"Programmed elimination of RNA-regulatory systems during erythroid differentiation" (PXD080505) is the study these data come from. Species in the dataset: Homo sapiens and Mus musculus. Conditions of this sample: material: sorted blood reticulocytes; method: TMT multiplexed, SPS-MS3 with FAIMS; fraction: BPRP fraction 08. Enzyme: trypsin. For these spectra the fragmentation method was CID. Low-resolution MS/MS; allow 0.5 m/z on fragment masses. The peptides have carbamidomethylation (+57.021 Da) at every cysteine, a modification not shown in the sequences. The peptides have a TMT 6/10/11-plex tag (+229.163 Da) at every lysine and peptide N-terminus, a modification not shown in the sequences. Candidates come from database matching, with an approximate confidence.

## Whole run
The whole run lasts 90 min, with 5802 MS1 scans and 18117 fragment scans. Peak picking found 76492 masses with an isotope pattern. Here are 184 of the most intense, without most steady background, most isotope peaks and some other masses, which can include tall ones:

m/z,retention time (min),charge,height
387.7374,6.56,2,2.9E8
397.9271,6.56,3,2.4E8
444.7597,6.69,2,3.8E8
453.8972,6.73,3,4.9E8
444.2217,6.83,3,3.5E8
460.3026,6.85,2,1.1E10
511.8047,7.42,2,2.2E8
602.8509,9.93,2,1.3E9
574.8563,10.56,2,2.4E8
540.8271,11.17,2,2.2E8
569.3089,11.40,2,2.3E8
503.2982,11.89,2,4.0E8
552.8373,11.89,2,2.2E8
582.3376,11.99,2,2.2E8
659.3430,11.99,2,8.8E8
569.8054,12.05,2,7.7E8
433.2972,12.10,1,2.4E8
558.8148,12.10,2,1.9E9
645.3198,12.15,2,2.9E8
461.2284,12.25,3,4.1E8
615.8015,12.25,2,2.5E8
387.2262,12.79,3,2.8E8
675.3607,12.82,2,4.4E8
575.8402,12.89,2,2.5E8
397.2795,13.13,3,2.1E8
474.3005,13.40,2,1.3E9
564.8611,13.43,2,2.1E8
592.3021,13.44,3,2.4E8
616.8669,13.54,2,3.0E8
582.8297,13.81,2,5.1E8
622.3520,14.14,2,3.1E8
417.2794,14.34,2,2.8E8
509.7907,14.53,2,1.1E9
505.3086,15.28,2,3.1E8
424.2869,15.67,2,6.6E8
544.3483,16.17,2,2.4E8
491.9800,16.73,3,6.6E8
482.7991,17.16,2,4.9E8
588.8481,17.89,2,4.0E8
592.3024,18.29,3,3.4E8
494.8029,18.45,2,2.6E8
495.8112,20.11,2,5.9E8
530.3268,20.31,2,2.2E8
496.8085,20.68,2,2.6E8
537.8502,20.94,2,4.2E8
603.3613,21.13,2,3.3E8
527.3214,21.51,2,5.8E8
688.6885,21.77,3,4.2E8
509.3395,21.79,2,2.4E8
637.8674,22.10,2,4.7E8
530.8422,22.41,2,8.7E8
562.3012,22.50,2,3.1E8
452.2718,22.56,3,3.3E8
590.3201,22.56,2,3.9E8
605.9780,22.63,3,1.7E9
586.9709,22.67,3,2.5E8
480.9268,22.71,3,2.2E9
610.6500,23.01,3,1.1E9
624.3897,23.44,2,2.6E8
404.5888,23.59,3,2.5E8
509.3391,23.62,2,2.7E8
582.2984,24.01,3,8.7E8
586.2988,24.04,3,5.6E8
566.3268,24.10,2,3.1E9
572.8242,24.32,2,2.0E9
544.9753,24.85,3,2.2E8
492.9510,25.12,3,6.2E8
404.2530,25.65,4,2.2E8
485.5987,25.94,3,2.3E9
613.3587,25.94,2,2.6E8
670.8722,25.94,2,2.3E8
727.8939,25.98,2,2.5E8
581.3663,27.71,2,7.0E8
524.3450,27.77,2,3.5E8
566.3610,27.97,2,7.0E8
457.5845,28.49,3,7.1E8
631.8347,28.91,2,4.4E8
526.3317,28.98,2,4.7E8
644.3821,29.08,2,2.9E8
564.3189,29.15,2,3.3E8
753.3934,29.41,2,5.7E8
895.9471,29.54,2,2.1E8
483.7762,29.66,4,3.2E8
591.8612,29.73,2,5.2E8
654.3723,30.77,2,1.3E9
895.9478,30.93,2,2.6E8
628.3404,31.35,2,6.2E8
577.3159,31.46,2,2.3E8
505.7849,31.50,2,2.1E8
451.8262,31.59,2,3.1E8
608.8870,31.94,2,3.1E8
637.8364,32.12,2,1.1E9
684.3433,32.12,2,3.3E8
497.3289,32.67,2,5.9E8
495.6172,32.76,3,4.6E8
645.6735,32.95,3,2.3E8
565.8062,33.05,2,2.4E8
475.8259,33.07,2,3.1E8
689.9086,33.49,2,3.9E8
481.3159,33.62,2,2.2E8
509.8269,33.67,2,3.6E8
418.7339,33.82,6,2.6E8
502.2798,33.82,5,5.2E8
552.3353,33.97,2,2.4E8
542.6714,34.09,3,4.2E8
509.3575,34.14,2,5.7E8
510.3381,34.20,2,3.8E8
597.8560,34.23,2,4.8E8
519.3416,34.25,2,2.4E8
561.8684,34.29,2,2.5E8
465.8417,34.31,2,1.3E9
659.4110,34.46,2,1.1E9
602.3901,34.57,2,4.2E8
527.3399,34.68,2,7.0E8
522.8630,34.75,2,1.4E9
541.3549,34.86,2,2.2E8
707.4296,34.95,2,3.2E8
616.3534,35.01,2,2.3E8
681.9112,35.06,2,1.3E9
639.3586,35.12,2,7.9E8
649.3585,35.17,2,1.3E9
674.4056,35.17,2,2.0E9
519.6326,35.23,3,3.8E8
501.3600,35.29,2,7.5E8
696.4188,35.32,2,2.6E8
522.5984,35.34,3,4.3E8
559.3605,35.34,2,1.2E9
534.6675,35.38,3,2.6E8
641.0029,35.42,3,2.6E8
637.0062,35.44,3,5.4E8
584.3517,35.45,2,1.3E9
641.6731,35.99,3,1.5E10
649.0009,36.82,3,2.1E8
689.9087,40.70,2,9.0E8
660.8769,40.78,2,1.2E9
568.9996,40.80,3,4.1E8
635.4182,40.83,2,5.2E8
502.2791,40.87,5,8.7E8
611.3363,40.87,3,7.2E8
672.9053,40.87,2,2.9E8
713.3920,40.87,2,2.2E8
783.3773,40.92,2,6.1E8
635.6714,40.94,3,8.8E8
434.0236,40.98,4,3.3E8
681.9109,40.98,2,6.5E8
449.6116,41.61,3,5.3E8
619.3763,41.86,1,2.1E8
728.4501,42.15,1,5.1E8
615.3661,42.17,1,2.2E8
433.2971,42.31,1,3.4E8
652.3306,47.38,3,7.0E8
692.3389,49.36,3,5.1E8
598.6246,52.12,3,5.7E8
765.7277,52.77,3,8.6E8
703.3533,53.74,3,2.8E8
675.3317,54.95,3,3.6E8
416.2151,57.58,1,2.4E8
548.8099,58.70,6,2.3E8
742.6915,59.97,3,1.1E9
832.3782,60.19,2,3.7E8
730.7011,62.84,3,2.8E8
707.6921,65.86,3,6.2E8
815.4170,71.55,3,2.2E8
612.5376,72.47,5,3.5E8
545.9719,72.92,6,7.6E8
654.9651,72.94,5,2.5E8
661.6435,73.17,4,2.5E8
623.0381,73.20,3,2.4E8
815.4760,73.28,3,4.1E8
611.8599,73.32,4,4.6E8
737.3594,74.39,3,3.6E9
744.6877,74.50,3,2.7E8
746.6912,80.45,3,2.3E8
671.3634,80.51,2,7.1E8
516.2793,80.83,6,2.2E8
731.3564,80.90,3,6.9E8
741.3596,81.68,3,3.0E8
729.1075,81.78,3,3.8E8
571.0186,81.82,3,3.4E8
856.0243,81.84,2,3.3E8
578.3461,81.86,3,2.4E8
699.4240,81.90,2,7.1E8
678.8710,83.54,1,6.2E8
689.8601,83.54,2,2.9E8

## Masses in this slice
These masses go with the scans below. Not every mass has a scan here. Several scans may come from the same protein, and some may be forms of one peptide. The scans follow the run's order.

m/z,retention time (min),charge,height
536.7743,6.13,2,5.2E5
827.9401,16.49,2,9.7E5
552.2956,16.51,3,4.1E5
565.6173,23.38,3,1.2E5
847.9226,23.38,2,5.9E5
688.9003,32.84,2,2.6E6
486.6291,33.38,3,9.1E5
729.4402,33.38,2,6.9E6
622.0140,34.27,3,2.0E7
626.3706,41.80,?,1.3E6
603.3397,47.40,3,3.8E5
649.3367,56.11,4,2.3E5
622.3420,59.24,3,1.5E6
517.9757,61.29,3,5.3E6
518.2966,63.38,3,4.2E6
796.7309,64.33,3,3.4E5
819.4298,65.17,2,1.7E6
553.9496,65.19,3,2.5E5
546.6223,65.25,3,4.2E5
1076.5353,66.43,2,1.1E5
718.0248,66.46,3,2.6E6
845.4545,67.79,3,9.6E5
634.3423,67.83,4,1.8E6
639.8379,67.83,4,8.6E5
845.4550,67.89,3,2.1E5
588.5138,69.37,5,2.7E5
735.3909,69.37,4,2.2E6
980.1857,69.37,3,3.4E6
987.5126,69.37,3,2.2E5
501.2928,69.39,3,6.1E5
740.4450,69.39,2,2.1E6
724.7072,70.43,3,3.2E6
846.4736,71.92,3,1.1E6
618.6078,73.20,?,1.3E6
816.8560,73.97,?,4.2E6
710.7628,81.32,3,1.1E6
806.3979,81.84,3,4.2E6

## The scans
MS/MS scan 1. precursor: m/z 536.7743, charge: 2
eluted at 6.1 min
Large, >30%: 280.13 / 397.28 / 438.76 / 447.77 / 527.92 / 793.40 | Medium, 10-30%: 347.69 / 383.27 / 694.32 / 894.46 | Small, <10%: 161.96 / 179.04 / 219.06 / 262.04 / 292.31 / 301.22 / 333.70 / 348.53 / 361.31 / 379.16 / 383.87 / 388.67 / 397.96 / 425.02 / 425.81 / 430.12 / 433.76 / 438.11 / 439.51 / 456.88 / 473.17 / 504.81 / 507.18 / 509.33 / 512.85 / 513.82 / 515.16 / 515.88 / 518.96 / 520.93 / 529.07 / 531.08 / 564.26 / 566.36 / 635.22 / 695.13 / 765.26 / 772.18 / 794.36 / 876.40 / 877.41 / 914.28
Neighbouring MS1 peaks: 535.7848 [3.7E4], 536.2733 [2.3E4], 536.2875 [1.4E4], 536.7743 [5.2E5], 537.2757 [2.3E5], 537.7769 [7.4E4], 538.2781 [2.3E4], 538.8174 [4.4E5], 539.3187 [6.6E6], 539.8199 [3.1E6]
Ranking:
* AHAGQVTC (confidence 99%)
Identified fragments: {"y1": 179.04, "y2-18": 262.04, "y2": 280.13, "b5^2+": 347.69, "y3": 379.16, "b6^2+": 397.28, "b2": 438.11, "b7^2+": 447.77, "b3": 509.33, "parent-18^2+": 527.92, "b4": 566.36, "y6": 635.22, "b5": 694.32, "b5 iso1": 695.13, "b6": 793.40, "b6 iso1": 794.36, "b7-18": 876.40, "b7": 894.46}

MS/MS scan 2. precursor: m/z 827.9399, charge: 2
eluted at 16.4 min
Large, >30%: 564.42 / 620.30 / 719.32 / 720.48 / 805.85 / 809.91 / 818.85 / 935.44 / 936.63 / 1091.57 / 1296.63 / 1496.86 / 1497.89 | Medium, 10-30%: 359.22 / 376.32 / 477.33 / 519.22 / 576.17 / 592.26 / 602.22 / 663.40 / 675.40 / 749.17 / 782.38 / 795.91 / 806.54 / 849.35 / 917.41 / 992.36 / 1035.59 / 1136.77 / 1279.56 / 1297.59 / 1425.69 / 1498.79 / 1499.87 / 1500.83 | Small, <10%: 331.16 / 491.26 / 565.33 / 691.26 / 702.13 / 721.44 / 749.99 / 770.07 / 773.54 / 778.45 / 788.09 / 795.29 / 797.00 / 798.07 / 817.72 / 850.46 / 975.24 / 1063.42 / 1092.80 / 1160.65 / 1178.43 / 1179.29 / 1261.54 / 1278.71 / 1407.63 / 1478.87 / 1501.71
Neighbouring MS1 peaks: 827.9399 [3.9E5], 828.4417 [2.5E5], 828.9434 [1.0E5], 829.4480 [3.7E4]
Ranking:
* ECTVSEGVSTK (confidence 99%)
Identified fragments: {"a1": 331.16, "b1": 359.22, "y1": 376.32, "y2": 477.33, "a2": 491.26, "b2": 519.22, "y3": 564.42, "y3 iso1": 565.33, "a3": 592.26, "b3-18": 602.22, "b3": 620.30, "y4": 663.40, "b4": 719.32, "y5": 720.48, "y5 iso1": 721.44, "a5": 778.45, "b5": 806.54, "parent-18^2+": 818.85, "y6": 849.35, "y6 iso1": 850.46, "b6-18": 917.41, "b6": 935.44, "y7": 936.63, "b7": 992.36, "y8": 1035.59, "b8": 1091.57, "y9": 1136.77, "b9-18": 1160.65, "b9": 1178.43, "b10-18": 1261.54, "y10-18": 1278.71, "b10": 1279.56, "y10": 1296.63, "y10 iso1": 1297.59}

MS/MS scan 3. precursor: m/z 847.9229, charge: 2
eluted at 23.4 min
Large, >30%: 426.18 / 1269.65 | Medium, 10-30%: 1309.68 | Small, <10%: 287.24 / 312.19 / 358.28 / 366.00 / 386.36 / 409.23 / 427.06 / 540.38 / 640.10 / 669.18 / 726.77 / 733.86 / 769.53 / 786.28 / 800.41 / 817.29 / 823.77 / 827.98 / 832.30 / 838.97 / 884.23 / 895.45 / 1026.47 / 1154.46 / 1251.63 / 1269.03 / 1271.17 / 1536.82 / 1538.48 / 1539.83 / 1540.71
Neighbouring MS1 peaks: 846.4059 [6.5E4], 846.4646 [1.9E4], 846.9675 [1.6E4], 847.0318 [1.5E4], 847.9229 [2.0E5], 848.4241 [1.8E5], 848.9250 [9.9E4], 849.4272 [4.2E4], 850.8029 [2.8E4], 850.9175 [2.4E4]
Ranking:
* GVPGMEPEQDPGPR (confidence 99%)
Identified fragments: {"b1": 287.24, "a2": 358.28, "b2": 386.36, "y4-17": 409.23, "y4": 426.18, "y4 iso1": 427.06, "b4": 540.38, "b6": 800.41, "y8": 895.45, "b8": 1026.47, "b10-18": 1251.63, "b10": 1269.65, "y12": 1309.68}

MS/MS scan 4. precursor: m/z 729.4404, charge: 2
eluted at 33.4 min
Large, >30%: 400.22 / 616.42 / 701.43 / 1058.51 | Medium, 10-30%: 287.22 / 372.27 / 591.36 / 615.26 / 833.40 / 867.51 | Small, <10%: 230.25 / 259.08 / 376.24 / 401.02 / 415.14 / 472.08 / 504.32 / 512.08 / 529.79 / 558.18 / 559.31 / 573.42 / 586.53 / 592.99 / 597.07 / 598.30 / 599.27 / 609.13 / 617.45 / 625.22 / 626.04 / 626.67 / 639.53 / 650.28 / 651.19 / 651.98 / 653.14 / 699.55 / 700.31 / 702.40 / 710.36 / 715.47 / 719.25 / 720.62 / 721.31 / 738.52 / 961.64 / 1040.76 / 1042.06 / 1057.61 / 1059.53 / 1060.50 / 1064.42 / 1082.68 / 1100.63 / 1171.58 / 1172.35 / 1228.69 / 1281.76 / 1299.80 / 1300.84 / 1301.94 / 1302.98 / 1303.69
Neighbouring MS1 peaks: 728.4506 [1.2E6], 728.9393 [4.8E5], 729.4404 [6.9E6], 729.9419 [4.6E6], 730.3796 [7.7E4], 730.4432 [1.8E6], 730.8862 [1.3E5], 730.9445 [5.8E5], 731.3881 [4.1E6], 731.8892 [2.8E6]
Ranking:
* GIPQLESQK (confidence 99%)
Identified fragments: {"a1": 259.08, "b1": 287.22, "a2": 372.27, "y1": 376.24, "b2": 400.22, "y2": 504.32, "y7^2+": 529.79, "y3": 591.36, "b5": 738.52, "y5": 833.40, "b6": 867.51, "y6": 961.64, "y7": 1058.51, "y7 iso1": 1059.53, "b8": 1082.68, "y8": 1171.58}

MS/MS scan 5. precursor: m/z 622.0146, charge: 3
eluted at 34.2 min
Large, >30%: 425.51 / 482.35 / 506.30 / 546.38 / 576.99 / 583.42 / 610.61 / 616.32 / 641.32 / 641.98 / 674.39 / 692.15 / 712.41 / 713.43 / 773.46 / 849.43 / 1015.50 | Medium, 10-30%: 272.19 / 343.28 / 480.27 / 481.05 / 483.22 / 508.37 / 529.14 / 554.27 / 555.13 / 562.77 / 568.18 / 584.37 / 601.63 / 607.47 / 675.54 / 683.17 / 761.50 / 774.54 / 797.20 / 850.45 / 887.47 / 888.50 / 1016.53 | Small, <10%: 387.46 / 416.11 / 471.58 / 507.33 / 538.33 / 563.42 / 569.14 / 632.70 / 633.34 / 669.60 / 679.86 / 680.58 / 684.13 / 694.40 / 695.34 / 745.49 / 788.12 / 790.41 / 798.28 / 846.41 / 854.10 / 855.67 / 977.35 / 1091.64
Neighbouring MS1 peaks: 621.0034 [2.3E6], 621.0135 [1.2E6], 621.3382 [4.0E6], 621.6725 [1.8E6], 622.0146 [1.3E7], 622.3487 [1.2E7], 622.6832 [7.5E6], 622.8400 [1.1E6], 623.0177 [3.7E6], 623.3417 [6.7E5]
Ranking:
* LYPAVNQHETPLPR (confidence 99%)
Identified fragments: {"y2": 272.19, "b1": 343.28, "b5^2+": 387.46, "y7^2+": 425.51, "y8-18^2+": 480.27, "y4": 482.35, "y4 iso1": 483.22, "b2": 506.30, "b2 iso1": 507.33, "b7^2+": 508.37, "y9^2+": 546.38, "b8^2+": 576.99, "y5": 583.42, "y5 iso1": 584.37, "parent-18^3+": 616.32, "b9^2+": 641.32, "b4": 674.39, "b4 iso1": 675.54, "y12^2+": 679.86, "b10^2+": 692.15, "y6-18": 694.40, "y6": 712.41, "y6 iso1": 713.43, "a5": 745.49, "y13^2+": 761.50, "b5": 773.46, "b5 iso1": 774.54, "b12^2+": 797.20, "y7": 849.43, "y7 iso1": 850.45, "b6": 887.47, "b6 iso1": 888.50, "b7": 1015.50, "b7 iso1": 1016.53, "y9": 1091.64}

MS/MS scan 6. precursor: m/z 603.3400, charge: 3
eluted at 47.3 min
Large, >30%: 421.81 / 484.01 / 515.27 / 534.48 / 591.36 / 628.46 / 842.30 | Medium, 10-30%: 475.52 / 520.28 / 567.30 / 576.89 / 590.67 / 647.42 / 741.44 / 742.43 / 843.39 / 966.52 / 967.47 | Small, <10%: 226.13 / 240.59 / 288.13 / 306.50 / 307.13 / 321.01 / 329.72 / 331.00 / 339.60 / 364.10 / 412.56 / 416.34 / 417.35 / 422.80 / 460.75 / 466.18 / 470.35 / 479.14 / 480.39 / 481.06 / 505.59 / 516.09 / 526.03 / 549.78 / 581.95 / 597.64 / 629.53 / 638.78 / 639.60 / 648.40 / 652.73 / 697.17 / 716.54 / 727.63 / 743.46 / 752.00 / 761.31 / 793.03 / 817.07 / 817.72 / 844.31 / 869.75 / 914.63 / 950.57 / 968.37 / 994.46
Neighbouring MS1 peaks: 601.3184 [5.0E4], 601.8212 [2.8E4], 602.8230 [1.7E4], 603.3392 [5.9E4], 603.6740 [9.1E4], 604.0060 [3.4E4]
Ranking:
* IHCSDPQLIVQLR (confidence 99%)
Identified fragments: {"y2": 288.13, "y3": 416.34, "y3 iso1": 417.35, "b5^2+": 421.81, "b6^2+": 470.35, "b2": 480.39, "y8^2+": 484.01, "y4": 515.27, "y4 iso1": 516.09, "b7^2+": 534.48, "b8^2+": 590.67, "y5": 628.46, "y5 iso1": 629.53, "b9^2+": 647.42, "y6": 741.44, "b5": 842.30, "b5 iso1": 843.39, "y8": 966.52, "y8 iso1": 967.47}

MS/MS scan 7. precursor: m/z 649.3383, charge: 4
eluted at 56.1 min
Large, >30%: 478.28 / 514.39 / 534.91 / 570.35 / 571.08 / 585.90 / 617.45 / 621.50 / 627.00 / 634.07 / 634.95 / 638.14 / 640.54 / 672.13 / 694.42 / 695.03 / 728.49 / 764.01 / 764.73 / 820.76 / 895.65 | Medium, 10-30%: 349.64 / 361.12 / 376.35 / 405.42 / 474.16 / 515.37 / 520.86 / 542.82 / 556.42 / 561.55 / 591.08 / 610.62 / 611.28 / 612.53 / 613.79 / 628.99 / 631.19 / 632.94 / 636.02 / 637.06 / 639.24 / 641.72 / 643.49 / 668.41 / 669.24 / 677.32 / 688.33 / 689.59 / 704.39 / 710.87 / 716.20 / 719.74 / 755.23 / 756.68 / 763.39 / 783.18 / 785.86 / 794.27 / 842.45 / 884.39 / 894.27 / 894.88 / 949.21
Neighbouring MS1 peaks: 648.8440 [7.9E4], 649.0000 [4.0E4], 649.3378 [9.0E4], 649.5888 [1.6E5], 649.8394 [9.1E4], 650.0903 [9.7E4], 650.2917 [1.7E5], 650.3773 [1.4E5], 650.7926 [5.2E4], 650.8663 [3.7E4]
Ranking:
* FHPSEQLALTASGDQTAHIWR (confidence 99%)
Identified fragments: {"y2": 361.12, "y3": 474.16, "b6^2+": 478.28, "b2": 514.39, "b2 iso1": 515.37, "b7^2+": 534.91, "b8^2+": 570.35, "y10^2+": 585.90, "y4 or b3": 611.28, "y11^2+": 621.50, "b9^2+": 627.00, "y12^2+": 672.13, "b10^2+": 677.32, "y19^3+": 694.42, "y13^2+": 728.49, "b12^2+": 756.68, "y14^2+": 764.01, "y15^2+": 820.76, "b14^2+": 842.45, "y16^2+": 884.39, "y17^2+": 949.21}

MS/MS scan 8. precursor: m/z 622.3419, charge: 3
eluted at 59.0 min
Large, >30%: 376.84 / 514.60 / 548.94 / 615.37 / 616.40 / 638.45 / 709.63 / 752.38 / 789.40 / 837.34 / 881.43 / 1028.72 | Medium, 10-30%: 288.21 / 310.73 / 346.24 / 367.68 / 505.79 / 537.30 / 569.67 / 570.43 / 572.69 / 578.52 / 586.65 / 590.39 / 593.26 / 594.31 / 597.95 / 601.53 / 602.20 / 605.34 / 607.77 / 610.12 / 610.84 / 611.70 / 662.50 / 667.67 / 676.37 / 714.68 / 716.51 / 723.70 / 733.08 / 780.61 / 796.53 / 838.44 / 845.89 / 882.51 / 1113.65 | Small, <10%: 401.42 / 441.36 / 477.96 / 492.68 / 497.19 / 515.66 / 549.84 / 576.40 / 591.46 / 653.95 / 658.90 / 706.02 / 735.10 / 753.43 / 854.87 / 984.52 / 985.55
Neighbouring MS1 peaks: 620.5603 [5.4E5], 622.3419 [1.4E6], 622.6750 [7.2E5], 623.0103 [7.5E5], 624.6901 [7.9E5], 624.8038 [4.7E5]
Ranking:
* GSYTAQFEHTILLR (confidence 99%)
Identified fragments: {"y2": 288.21, "a2": 346.24, "y6^2+": 376.84, "y3": 401.42, "y7^2+": 441.36, "y4": 514.60, "y4 iso1": 515.66, "b3": 537.30, "y5": 615.37, "parent-18^3+": 616.40, "b4": 638.45, "b10^2+": 676.37, "b5": 709.63, "b11^2+": 733.08, "y6": 752.38, "y6 iso1": 753.43, "b12^2+": 789.40, "b6 or b13-18^2+": 837.34, "y7": 881.43, "y7 iso1": 882.51, "b7": 984.52, "y8": 1028.72, "b8": 1113.65}

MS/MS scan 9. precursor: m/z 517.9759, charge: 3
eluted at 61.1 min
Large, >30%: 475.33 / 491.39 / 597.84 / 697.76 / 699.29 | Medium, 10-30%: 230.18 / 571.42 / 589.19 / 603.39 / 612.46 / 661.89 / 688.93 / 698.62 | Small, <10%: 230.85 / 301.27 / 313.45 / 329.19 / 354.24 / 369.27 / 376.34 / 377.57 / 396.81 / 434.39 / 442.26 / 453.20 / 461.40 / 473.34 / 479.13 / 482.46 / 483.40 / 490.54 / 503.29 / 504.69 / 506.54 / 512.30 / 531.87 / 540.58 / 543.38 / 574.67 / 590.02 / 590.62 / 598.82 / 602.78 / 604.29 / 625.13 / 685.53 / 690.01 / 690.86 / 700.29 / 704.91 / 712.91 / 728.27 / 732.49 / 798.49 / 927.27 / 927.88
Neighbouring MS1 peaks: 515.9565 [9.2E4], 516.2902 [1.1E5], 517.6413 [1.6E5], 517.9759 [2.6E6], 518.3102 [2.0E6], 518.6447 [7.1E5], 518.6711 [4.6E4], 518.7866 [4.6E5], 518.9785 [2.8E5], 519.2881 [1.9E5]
Ranking: unidentified

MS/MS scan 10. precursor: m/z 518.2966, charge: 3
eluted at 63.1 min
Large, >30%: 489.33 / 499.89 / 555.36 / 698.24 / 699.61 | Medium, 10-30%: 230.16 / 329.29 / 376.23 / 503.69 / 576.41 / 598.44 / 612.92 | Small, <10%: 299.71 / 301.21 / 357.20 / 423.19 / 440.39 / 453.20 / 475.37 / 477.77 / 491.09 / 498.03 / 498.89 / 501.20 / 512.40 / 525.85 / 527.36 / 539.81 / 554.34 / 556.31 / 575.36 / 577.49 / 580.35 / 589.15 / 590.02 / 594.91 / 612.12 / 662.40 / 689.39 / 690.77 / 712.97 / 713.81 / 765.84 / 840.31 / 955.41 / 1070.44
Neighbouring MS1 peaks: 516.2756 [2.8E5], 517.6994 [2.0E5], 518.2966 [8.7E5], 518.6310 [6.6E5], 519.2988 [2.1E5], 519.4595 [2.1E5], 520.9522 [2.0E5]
Ranking: no confident match

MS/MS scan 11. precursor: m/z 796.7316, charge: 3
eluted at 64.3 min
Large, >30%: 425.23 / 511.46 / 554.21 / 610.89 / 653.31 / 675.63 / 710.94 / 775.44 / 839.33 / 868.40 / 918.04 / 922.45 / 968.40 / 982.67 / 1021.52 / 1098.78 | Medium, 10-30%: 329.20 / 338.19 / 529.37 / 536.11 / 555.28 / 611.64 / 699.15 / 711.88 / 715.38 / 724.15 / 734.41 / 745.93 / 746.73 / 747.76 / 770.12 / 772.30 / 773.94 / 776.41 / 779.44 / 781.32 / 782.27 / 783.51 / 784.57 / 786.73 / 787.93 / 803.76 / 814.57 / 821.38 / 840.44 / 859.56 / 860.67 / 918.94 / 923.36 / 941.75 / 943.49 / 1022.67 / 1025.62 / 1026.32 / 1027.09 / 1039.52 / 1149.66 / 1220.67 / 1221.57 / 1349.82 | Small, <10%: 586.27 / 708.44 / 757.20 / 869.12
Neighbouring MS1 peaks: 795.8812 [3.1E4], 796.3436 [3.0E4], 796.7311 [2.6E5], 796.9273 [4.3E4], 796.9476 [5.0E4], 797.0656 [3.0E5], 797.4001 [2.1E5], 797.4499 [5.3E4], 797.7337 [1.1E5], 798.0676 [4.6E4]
Ranking:
* VDTYTLVQAEAEGEVESYR (confidence 99%)
Identified fragments: {"b1": 329.20, "y2": 338.19, "y3": 425.23, "y4": 554.21, "y4 iso1": 555.28, "b9^2+": 610.89, "y5": 653.31, "b10^2+": 675.63, "b4": 708.44, "b11^2+": 710.94, "b12^2+": 775.44, "y14-18^2+ or a5": 781.32, "y7-18": 821.38, "y7": 839.33, "y7 iso1": 840.44, "b14-18^2+": 859.56, "b14^2+": 868.40, "b15^2+": 918.04, "b6 or y16^2+": 922.45, "y8": 968.40, "b16^2+": 982.67, "b7": 1021.52, "b7 iso1": 1022.67, "y9": 1039.52, "b18-18^2+": 1098.78, "b8": 1149.66, "b9": 1220.67, "b9 iso1": 1221.57, "b10": 1349.82}

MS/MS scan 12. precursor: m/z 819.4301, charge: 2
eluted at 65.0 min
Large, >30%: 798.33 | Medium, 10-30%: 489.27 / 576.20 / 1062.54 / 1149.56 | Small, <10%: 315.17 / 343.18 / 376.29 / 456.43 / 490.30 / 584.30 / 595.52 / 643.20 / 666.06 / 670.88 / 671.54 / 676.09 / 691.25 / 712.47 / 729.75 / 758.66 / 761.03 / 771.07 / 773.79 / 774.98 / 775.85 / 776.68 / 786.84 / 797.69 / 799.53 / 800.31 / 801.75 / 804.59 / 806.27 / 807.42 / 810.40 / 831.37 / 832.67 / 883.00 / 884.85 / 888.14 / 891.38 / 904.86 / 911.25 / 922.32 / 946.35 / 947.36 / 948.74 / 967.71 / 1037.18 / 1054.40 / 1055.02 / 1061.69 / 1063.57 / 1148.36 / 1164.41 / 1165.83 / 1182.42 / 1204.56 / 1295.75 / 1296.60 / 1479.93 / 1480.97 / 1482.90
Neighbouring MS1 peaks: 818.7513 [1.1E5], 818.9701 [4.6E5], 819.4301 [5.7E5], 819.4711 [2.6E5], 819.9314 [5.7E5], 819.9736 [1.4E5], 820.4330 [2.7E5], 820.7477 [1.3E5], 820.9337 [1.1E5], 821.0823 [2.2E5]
Ranking:
* LLQSFEDQCLR (confidence 99%)
Identified fragments: {"a1": 315.17, "b1": 343.18, "b2": 456.43, "y4": 576.20, "b3": 584.30, "b4": 671.54, "y5": 691.25, "parent-18^2+": 810.40, "b6": 947.36, "y8": 1054.40, "b7": 1062.54, "b7 iso1": 1063.57, "y9-18": 1164.41, "y9": 1182.42, "y10": 1295.75, "y10 iso1": 1296.60}

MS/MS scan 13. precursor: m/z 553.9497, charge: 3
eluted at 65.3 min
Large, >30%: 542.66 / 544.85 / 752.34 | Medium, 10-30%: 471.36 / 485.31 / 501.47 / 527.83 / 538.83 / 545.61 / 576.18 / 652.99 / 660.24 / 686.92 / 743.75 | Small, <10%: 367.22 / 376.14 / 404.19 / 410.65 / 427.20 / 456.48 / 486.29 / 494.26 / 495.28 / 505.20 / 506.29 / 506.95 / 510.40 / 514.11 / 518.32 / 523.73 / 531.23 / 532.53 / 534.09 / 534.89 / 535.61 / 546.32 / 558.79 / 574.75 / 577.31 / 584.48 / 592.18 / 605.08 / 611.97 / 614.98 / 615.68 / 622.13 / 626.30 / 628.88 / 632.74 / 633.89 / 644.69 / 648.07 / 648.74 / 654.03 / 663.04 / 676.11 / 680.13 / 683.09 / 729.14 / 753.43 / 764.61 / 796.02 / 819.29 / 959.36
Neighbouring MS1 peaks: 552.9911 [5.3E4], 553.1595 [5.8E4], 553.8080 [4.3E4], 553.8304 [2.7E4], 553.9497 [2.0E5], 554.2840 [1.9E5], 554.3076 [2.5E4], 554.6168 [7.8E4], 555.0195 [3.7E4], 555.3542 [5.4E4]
Ranking:
* LLQSFEDQCLR with a sodium ion in place of a proton (+21.982 Da) (unlocalised) (confidence 30%)
Identified fragments: {"b2": 456.48, "y8^2+": 538.83, "b7^2+": 542.66, "y4": 576.18, "y4 iso1": 577.31, "b3": 584.48, "b9^2+": 686.92, "b10^2+": 743.75}

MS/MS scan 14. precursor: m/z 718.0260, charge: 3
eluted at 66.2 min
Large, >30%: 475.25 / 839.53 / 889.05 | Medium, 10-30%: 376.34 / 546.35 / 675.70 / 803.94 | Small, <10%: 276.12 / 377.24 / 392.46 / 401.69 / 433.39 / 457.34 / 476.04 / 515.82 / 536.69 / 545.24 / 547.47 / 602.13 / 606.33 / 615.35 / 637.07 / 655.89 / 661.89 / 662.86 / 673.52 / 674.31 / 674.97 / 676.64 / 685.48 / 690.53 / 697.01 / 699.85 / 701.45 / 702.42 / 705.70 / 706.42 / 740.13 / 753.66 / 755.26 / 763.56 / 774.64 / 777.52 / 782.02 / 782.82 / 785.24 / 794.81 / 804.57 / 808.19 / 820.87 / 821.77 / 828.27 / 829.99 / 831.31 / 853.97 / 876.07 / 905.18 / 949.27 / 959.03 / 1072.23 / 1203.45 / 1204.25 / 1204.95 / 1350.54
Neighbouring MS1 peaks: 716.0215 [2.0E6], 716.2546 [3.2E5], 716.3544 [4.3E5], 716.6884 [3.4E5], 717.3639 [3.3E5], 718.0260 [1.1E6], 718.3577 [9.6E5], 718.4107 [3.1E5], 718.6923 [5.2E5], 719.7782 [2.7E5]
Ranking:
* EQFCDYMFQQAVK (confidence 99%)
Identified fragments: {"y1": 376.34, "y1 iso1": 377.24, "y2-18": 457.34, "y2 or y6^2+": 475.25, "y3": 546.35, "y3 iso1": 547.47, "a3": 606.33, "y4": 674.31, "b8^2+": 675.70, "b10^2+": 803.94, "b11^2+": 839.53, "b12^2+": 889.05, "b7": 1203.45, "b8": 1350.54}

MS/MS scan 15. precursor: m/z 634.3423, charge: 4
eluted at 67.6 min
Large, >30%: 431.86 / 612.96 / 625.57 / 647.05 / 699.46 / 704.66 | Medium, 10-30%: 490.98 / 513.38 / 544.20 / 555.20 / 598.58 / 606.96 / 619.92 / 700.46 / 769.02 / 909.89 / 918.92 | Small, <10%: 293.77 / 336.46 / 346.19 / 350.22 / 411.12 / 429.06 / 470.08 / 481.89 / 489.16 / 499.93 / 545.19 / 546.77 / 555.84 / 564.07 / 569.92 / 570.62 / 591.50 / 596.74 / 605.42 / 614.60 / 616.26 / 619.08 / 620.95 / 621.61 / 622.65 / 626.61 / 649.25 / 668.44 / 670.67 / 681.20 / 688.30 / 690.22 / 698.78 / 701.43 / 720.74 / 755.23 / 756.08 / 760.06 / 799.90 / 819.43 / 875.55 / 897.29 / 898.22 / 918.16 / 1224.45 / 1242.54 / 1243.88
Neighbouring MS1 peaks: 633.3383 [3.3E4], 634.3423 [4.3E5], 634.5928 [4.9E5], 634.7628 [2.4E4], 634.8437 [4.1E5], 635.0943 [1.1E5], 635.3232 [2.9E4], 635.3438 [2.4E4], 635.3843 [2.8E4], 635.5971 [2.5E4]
Ranking:
* VCPLPTTEDPGLPFHPNGK (confidence 99%)
Identified fragments: {"y10^3+": 431.86, "b2": 489.16, "y7^2+ or y12^3+": 513.38, "y13^3+": 546.77, "y8^2+": 569.92, "y9^2+": 598.58, "y15^3+ or b9-18^2+": 612.96, "y10^2+": 647.05, "b4": 699.46, "b4 iso1": 700.46, "y11^2+": 704.66, "y12^2+": 769.02, "y13^2+": 819.43, "y15-18^2+ or y15-17^2+": 909.89, "y15^2+": 918.92, "b9": 1242.54}

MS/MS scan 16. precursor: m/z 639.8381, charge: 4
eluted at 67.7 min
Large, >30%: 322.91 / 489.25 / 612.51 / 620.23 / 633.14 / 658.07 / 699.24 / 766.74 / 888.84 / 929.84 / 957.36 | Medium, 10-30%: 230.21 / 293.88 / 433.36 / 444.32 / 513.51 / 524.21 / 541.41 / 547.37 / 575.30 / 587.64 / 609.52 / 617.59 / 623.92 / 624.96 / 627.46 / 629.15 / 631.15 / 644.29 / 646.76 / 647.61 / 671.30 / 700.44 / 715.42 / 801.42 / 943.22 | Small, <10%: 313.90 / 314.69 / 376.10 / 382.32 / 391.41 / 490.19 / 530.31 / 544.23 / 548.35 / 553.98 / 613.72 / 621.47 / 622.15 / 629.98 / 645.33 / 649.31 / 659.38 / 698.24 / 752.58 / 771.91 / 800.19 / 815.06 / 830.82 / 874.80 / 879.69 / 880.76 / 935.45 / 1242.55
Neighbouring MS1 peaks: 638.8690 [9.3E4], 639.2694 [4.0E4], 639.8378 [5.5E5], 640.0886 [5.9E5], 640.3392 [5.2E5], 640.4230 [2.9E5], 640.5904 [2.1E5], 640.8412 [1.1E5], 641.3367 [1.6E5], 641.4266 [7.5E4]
Compared with scan 15, this peptide measures about 21.98 Da heavier. Shared peaks include scan 15's b2, b4 and y10^2+. Shifted by that mass, divided by the ion's charge: scan 15's y11^2+ to 715.42, y15^2+ to 929.84.
Ranking:
* VCPLPTTEDPGLPFHPNGK with a sodium ion in place of a proton (+21.982 Da); the site is not settled (confidence 90%)
Identified fragments: {"b3^2+": 293.88, "y4^2+": 322.91, "y1": 376.10, "y5^2+": 391.41, "y2": 433.36, "b2": 489.25, "b2 iso1": 490.19, "y7^2+": 513.51, "y3-17": 530.31, "y3": 547.37, "y3 iso1": 548.35, "y14^3+": 587.64, "y15^3+": 620.23, "b9-18^2+": 623.92, "y4-17": 627.46, "b9^2+": 633.14, "y4": 644.29, "y4 iso1": 645.33, "y10^2+": 646.76, "y16^3+": 658.07, "a4": 671.30, "b4": 699.24, "y11^2+": 715.42, "b12^2+": 766.74, "b13^2+": 815.06, "b14^2+": 888.84, "y15^2+": 929.84, "b15^2+": 957.36}

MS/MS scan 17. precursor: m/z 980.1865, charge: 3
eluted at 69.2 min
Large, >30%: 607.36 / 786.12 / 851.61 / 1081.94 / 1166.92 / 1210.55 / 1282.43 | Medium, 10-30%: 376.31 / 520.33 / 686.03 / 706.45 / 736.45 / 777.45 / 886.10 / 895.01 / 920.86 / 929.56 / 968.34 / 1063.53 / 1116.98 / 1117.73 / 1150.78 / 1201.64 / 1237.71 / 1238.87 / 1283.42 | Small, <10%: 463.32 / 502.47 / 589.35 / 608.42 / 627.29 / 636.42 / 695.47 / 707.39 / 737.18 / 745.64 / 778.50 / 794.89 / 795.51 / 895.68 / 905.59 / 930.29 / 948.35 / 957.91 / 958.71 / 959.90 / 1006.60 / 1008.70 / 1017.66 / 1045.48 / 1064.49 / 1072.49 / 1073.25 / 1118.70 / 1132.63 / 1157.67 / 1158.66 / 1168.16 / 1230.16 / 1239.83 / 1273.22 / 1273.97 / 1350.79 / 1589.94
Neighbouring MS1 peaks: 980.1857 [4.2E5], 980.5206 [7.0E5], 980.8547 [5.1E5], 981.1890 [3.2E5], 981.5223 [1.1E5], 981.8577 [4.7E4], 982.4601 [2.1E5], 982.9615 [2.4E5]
Ranking:
* YEHDDIVSTVTVLSSGTQAVSGSK (confidence 99%)
Identified fragments: {"y1": 376.31, "y2": 463.32, "y3": 520.33, "y4-18": 589.35, "y4": 607.36, "y4 iso1": 608.42, "b10-18^2+": 686.03, "y5": 706.45, "y5 iso1": 707.39, "y6": 777.45, "y6 iso1": 778.50, "b12-18^2+": 786.12, "b12^2+": 794.89, "b13^2+": 851.61, "b14-18^2+": 886.10, "b14^2+": 895.01, "y7": 905.59, "b15-18^2+": 929.56, "b16-18^2+": 957.91, "y8": 1006.60, "b17-18^2+": 1008.70, "b17^2+": 1017.66, "y9": 1063.53, "y9 iso1": 1064.49, "b18^2+": 1081.94, "b19^2+": 1116.98, "y10-18": 1132.63, "y10": 1150.78, "b20-18^2+": 1157.67, "b20^2+": 1166.92, "b21^2+": 1210.55, "y11": 1237.71, "b22^2+": 1238.87, "b23-18^2+": 1273.22, "b23^2+": 1282.43, "y12": 1350.79}

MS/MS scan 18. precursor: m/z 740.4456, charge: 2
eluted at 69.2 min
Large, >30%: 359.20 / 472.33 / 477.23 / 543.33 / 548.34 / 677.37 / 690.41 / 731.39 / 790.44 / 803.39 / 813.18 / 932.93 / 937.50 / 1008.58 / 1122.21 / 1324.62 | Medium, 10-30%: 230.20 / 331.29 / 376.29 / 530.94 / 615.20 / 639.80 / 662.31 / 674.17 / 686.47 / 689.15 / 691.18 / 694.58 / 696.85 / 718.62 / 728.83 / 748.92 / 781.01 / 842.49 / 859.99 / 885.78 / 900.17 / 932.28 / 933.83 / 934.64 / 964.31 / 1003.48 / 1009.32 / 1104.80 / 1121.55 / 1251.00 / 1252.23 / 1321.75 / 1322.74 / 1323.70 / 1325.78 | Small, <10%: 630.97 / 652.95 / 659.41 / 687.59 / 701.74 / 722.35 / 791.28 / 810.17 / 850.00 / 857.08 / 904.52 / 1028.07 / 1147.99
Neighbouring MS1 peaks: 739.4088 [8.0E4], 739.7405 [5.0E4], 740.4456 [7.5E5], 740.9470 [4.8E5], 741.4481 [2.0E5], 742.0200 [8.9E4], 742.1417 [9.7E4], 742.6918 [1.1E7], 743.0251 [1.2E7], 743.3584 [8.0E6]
Ranking:
* ELAFLEATK (confidence 99%)
Identified fragments: {"a1": 331.29, "b1": 359.20, "y1": 376.29, "b2": 472.33, "y2": 477.23, "b3": 543.33, "y3": 548.34, "y4-18": 659.41, "y4": 677.37, "b4": 690.41, "parent-18^2+": 731.39, "y5": 790.44, "y5 iso1": 791.28, "b5": 803.39, "a6": 904.52, "y6": 937.50, "b7": 1003.48, "y7": 1008.58, "y8": 1121.55}

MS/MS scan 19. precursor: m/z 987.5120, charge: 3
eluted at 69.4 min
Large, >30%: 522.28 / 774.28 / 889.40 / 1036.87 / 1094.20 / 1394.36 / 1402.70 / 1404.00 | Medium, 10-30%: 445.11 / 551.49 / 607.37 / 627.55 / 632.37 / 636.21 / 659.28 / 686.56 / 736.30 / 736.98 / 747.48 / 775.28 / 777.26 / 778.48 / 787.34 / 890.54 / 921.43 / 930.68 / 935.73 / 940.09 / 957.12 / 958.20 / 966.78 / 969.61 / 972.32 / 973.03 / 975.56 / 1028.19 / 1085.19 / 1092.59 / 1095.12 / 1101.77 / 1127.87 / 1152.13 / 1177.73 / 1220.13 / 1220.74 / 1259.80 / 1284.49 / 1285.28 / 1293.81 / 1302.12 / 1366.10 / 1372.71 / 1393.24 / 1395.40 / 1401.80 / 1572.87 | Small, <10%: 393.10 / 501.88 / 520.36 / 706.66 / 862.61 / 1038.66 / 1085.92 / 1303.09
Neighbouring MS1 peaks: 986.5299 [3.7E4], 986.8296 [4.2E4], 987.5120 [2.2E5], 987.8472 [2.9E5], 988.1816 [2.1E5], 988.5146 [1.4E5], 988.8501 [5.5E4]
Ranking: no peptide assigned

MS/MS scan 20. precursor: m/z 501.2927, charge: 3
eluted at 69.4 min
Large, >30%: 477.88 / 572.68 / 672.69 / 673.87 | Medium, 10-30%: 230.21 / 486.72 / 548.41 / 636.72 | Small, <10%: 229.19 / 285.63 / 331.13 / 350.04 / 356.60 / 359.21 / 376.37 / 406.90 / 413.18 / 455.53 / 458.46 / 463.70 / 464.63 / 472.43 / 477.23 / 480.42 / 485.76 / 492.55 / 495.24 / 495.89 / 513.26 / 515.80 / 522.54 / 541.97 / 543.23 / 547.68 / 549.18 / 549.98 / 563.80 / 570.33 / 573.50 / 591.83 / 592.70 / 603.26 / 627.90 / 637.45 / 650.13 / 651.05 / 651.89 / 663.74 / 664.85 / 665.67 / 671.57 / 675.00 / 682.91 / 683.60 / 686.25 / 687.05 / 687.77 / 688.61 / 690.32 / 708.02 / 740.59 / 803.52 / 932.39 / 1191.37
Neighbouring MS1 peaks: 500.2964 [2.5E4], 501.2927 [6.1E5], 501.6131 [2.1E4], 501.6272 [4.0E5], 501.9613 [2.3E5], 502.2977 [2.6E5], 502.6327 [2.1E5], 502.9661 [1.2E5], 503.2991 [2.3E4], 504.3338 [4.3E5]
Ranking: unknown

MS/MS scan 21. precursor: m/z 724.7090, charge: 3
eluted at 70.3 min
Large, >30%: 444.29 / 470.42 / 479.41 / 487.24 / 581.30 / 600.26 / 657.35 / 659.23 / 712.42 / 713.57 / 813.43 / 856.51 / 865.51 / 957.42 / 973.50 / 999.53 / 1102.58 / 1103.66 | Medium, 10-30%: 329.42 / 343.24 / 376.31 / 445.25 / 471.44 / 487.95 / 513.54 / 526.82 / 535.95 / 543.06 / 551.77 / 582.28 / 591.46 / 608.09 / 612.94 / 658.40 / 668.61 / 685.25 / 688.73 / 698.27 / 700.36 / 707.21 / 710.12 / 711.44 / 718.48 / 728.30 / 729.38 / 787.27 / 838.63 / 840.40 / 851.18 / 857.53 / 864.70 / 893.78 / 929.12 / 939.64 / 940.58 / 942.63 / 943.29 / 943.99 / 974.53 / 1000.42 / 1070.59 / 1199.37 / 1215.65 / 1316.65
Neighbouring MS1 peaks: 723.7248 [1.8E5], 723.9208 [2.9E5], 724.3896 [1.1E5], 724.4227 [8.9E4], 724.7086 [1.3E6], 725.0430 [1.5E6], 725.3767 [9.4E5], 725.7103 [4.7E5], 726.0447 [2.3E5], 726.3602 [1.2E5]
Ranking:
* LQEGAQTLECTMHGVLR (confidence 99%)
Identified fragments: {"b1": 343.24, "y4": 444.29, "y4 iso1": 445.25, "b7^2+": 479.41, "y8^2+": 487.24, "b8-18^2+": 526.82, "b8^2+": 535.95, "y9^2+": 551.77, "y5": 581.30, "y5 iso1": 582.28, "b9-18^2+": 591.46, "b3 or b9^2+": 600.26, "b4": 657.35, "b4 iso1": 658.40, "y11^2+": 659.23, "a5": 700.36, "y6": 712.42, "b5": 728.30, "b5 iso1": 729.38, "y7": 813.43, "b6": 856.51, "b6 iso1": 857.53, "b15^2+": 943.29, "b7": 957.42, "y8": 973.50, "y8 iso1": 974.53, "b16^2+": 999.53, "b8": 1070.59, "y9": 1102.58, "y9 iso1": 1103.66, "y10": 1215.65, "y11": 1316.65}

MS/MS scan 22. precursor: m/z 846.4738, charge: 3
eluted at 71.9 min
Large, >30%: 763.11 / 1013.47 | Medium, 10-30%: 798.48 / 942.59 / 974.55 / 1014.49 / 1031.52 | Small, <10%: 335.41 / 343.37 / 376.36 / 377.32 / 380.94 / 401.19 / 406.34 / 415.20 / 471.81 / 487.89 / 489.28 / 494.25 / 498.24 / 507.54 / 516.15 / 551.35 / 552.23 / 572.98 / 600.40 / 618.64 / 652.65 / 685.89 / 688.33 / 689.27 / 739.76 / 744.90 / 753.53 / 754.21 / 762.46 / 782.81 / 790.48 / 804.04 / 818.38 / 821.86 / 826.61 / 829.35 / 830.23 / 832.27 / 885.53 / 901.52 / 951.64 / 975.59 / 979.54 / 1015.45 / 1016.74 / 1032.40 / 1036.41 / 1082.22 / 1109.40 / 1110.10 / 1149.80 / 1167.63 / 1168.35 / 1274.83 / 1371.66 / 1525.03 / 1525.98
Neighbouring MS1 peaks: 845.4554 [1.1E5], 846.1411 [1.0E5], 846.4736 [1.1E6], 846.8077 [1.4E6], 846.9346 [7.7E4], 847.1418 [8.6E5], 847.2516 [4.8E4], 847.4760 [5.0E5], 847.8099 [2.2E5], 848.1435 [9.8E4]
Ranking:
* LPCQTLAPGPELGPSTAELK (confidence 99%)
Identified fragments: {"y1": 376.36, "y1 iso1": 377.32, "y7^2+": 487.89, "y2": 489.28, "y11^2+": 685.89, "b11-18^2+": 688.33, "y4": 689.27, "b12-18^2+": 744.90, "y13^2+": 763.11, "y5": 790.48, "y14^2+": 798.48, "b14-18^2+": 821.86, "b5": 829.35, "b6": 942.59, "b17-18^2+": 951.64, "y7": 974.55, "b7": 1013.47, "b7 iso1": 1014.49, "y8": 1031.52, "y8 iso1": 1032.40, "b9": 1167.63}

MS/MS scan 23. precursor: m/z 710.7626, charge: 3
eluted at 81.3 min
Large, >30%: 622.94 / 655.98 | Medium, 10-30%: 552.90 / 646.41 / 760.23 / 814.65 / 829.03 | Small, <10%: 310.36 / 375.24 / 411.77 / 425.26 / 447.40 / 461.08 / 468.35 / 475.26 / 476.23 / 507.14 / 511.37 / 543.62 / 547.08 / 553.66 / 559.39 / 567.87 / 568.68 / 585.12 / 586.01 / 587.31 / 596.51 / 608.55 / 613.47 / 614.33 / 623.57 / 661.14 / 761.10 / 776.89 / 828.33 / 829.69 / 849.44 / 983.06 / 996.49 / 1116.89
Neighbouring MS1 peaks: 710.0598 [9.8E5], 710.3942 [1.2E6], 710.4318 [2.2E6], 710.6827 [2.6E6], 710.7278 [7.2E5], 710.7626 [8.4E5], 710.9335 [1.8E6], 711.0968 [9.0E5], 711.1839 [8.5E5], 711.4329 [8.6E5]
Ranking:
* KYVATLGVEVHPLVF (confidence 99%)
Identified fragments: {"b3^2+": 425.26, "y4": 475.26, "b5^2+": 511.37, "b11^3+": 552.90, "b6^2+": 567.87, "b12^3+": 585.12, "b7^2+": 596.51, "b13^3+": 622.94, "b8^2+": 646.41, "b14^3+": 655.98, "b10^2+": 760.23, "b11^2+": 828.33, "y9": 996.49}

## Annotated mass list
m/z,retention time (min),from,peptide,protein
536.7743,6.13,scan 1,AHAGQVTC,Wdr77
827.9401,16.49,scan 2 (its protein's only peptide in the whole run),ECTVSEGVSTK,Hemgn (rests on one peptide)
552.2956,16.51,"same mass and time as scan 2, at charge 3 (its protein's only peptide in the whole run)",ECTVSEGVSTK,Hemgn (rests on one peptide)
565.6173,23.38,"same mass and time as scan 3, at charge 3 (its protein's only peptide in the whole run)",GVPGMEPEQDPGPR,Bloc1s3 (rests on one peptide)
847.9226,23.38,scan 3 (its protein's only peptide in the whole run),GVPGMEPEQDPGPR,Bloc1s3 (rests on one peptide)
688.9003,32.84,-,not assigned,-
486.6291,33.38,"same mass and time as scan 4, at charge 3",GIPQLESQK,Ubr1
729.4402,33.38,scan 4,GIPQLESQK,Ubr1
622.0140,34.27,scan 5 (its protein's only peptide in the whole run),LYPAVNQHETPLPR,Ranbp10 (rests on one peptide)
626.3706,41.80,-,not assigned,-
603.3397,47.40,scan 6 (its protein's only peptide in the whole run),IHCSDPQLIVQLR,Tradd (rests on one peptide)
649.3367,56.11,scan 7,FHPSEQLALTASGDQTAHIWR,Wdr37
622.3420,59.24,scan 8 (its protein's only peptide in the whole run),GSYTAQFEHTILLR,Metap2 (rests on one peptide)
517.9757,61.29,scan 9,not assigned,-
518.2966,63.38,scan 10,not assigned,-
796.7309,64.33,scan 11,VDTYTLVQAEAEGEVESYR,Znfx1
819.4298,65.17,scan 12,LLQSFEDQCLR,Znfx1
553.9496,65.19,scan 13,LLQSFEDQCLR + a sodium ion in place of a proton (+21.982 Da) (site open) (only a guess),"Znfx1, if the peptide is right"
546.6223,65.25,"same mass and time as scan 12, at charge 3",LLQSFEDQCLR,Znfx1
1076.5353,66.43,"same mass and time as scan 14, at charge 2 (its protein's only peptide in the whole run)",EQFCDYMFQQAVK,Pelo (rests on one peptide)
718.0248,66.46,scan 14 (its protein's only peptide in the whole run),EQFCDYMFQQAVK,Pelo (rests on one peptide)
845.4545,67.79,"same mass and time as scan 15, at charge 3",VCPLPTTEDPGLPFHPNGK,Lancl2
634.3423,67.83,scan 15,VCPLPTTEDPGLPFHPNGK,Lancl2
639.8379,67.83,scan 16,"VCPLPTTEDPGLPFHPNGK, carrying a sodium ion in place of a proton (+21.982 Da) at an undetermined site",Lancl2
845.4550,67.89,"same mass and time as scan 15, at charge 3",VCPLPTTEDPGLPFHPNGK,Lancl2
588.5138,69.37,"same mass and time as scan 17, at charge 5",YEHDDIVSTVTVLSSGTQAVSGSK,Wdr77
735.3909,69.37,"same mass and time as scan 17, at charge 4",YEHDDIVSTVTVLSSGTQAVSGSK,Wdr77
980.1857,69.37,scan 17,YEHDDIVSTVTVLSSGTQAVSGSK,Wdr77
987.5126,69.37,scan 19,not assigned,-
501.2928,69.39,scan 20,not assigned,-
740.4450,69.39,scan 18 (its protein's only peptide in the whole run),ELAFLEATK,Pcyt2 (rests on one peptide)
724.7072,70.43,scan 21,LQEGAQTLECTMHGVLR,Znfx1
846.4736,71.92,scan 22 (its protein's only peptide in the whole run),LPCQTLAPGPELGPSTAELK,Limd1 (rests on one peptide)
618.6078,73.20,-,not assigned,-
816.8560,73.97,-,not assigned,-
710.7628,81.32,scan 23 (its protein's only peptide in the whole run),KYVATLGVEVHPLVF,Ran (rests on one peptide)
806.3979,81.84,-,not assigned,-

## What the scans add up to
- Scans 1 and 17: 2 peptides of Methylosome protein WDR77 (Wdr77, Q99J09). These scans cover residues 122-145 and 165-172 of its 342 residues.
- Scans 11, 12 and 21: 3 peptides of NFX1-type zinc finger-containing protein 1 (Znfx1, Q8R151). These scans cover residues 309-327, 384-394 and 722-738 of its 1909 residues. Scan 13 may belong here too.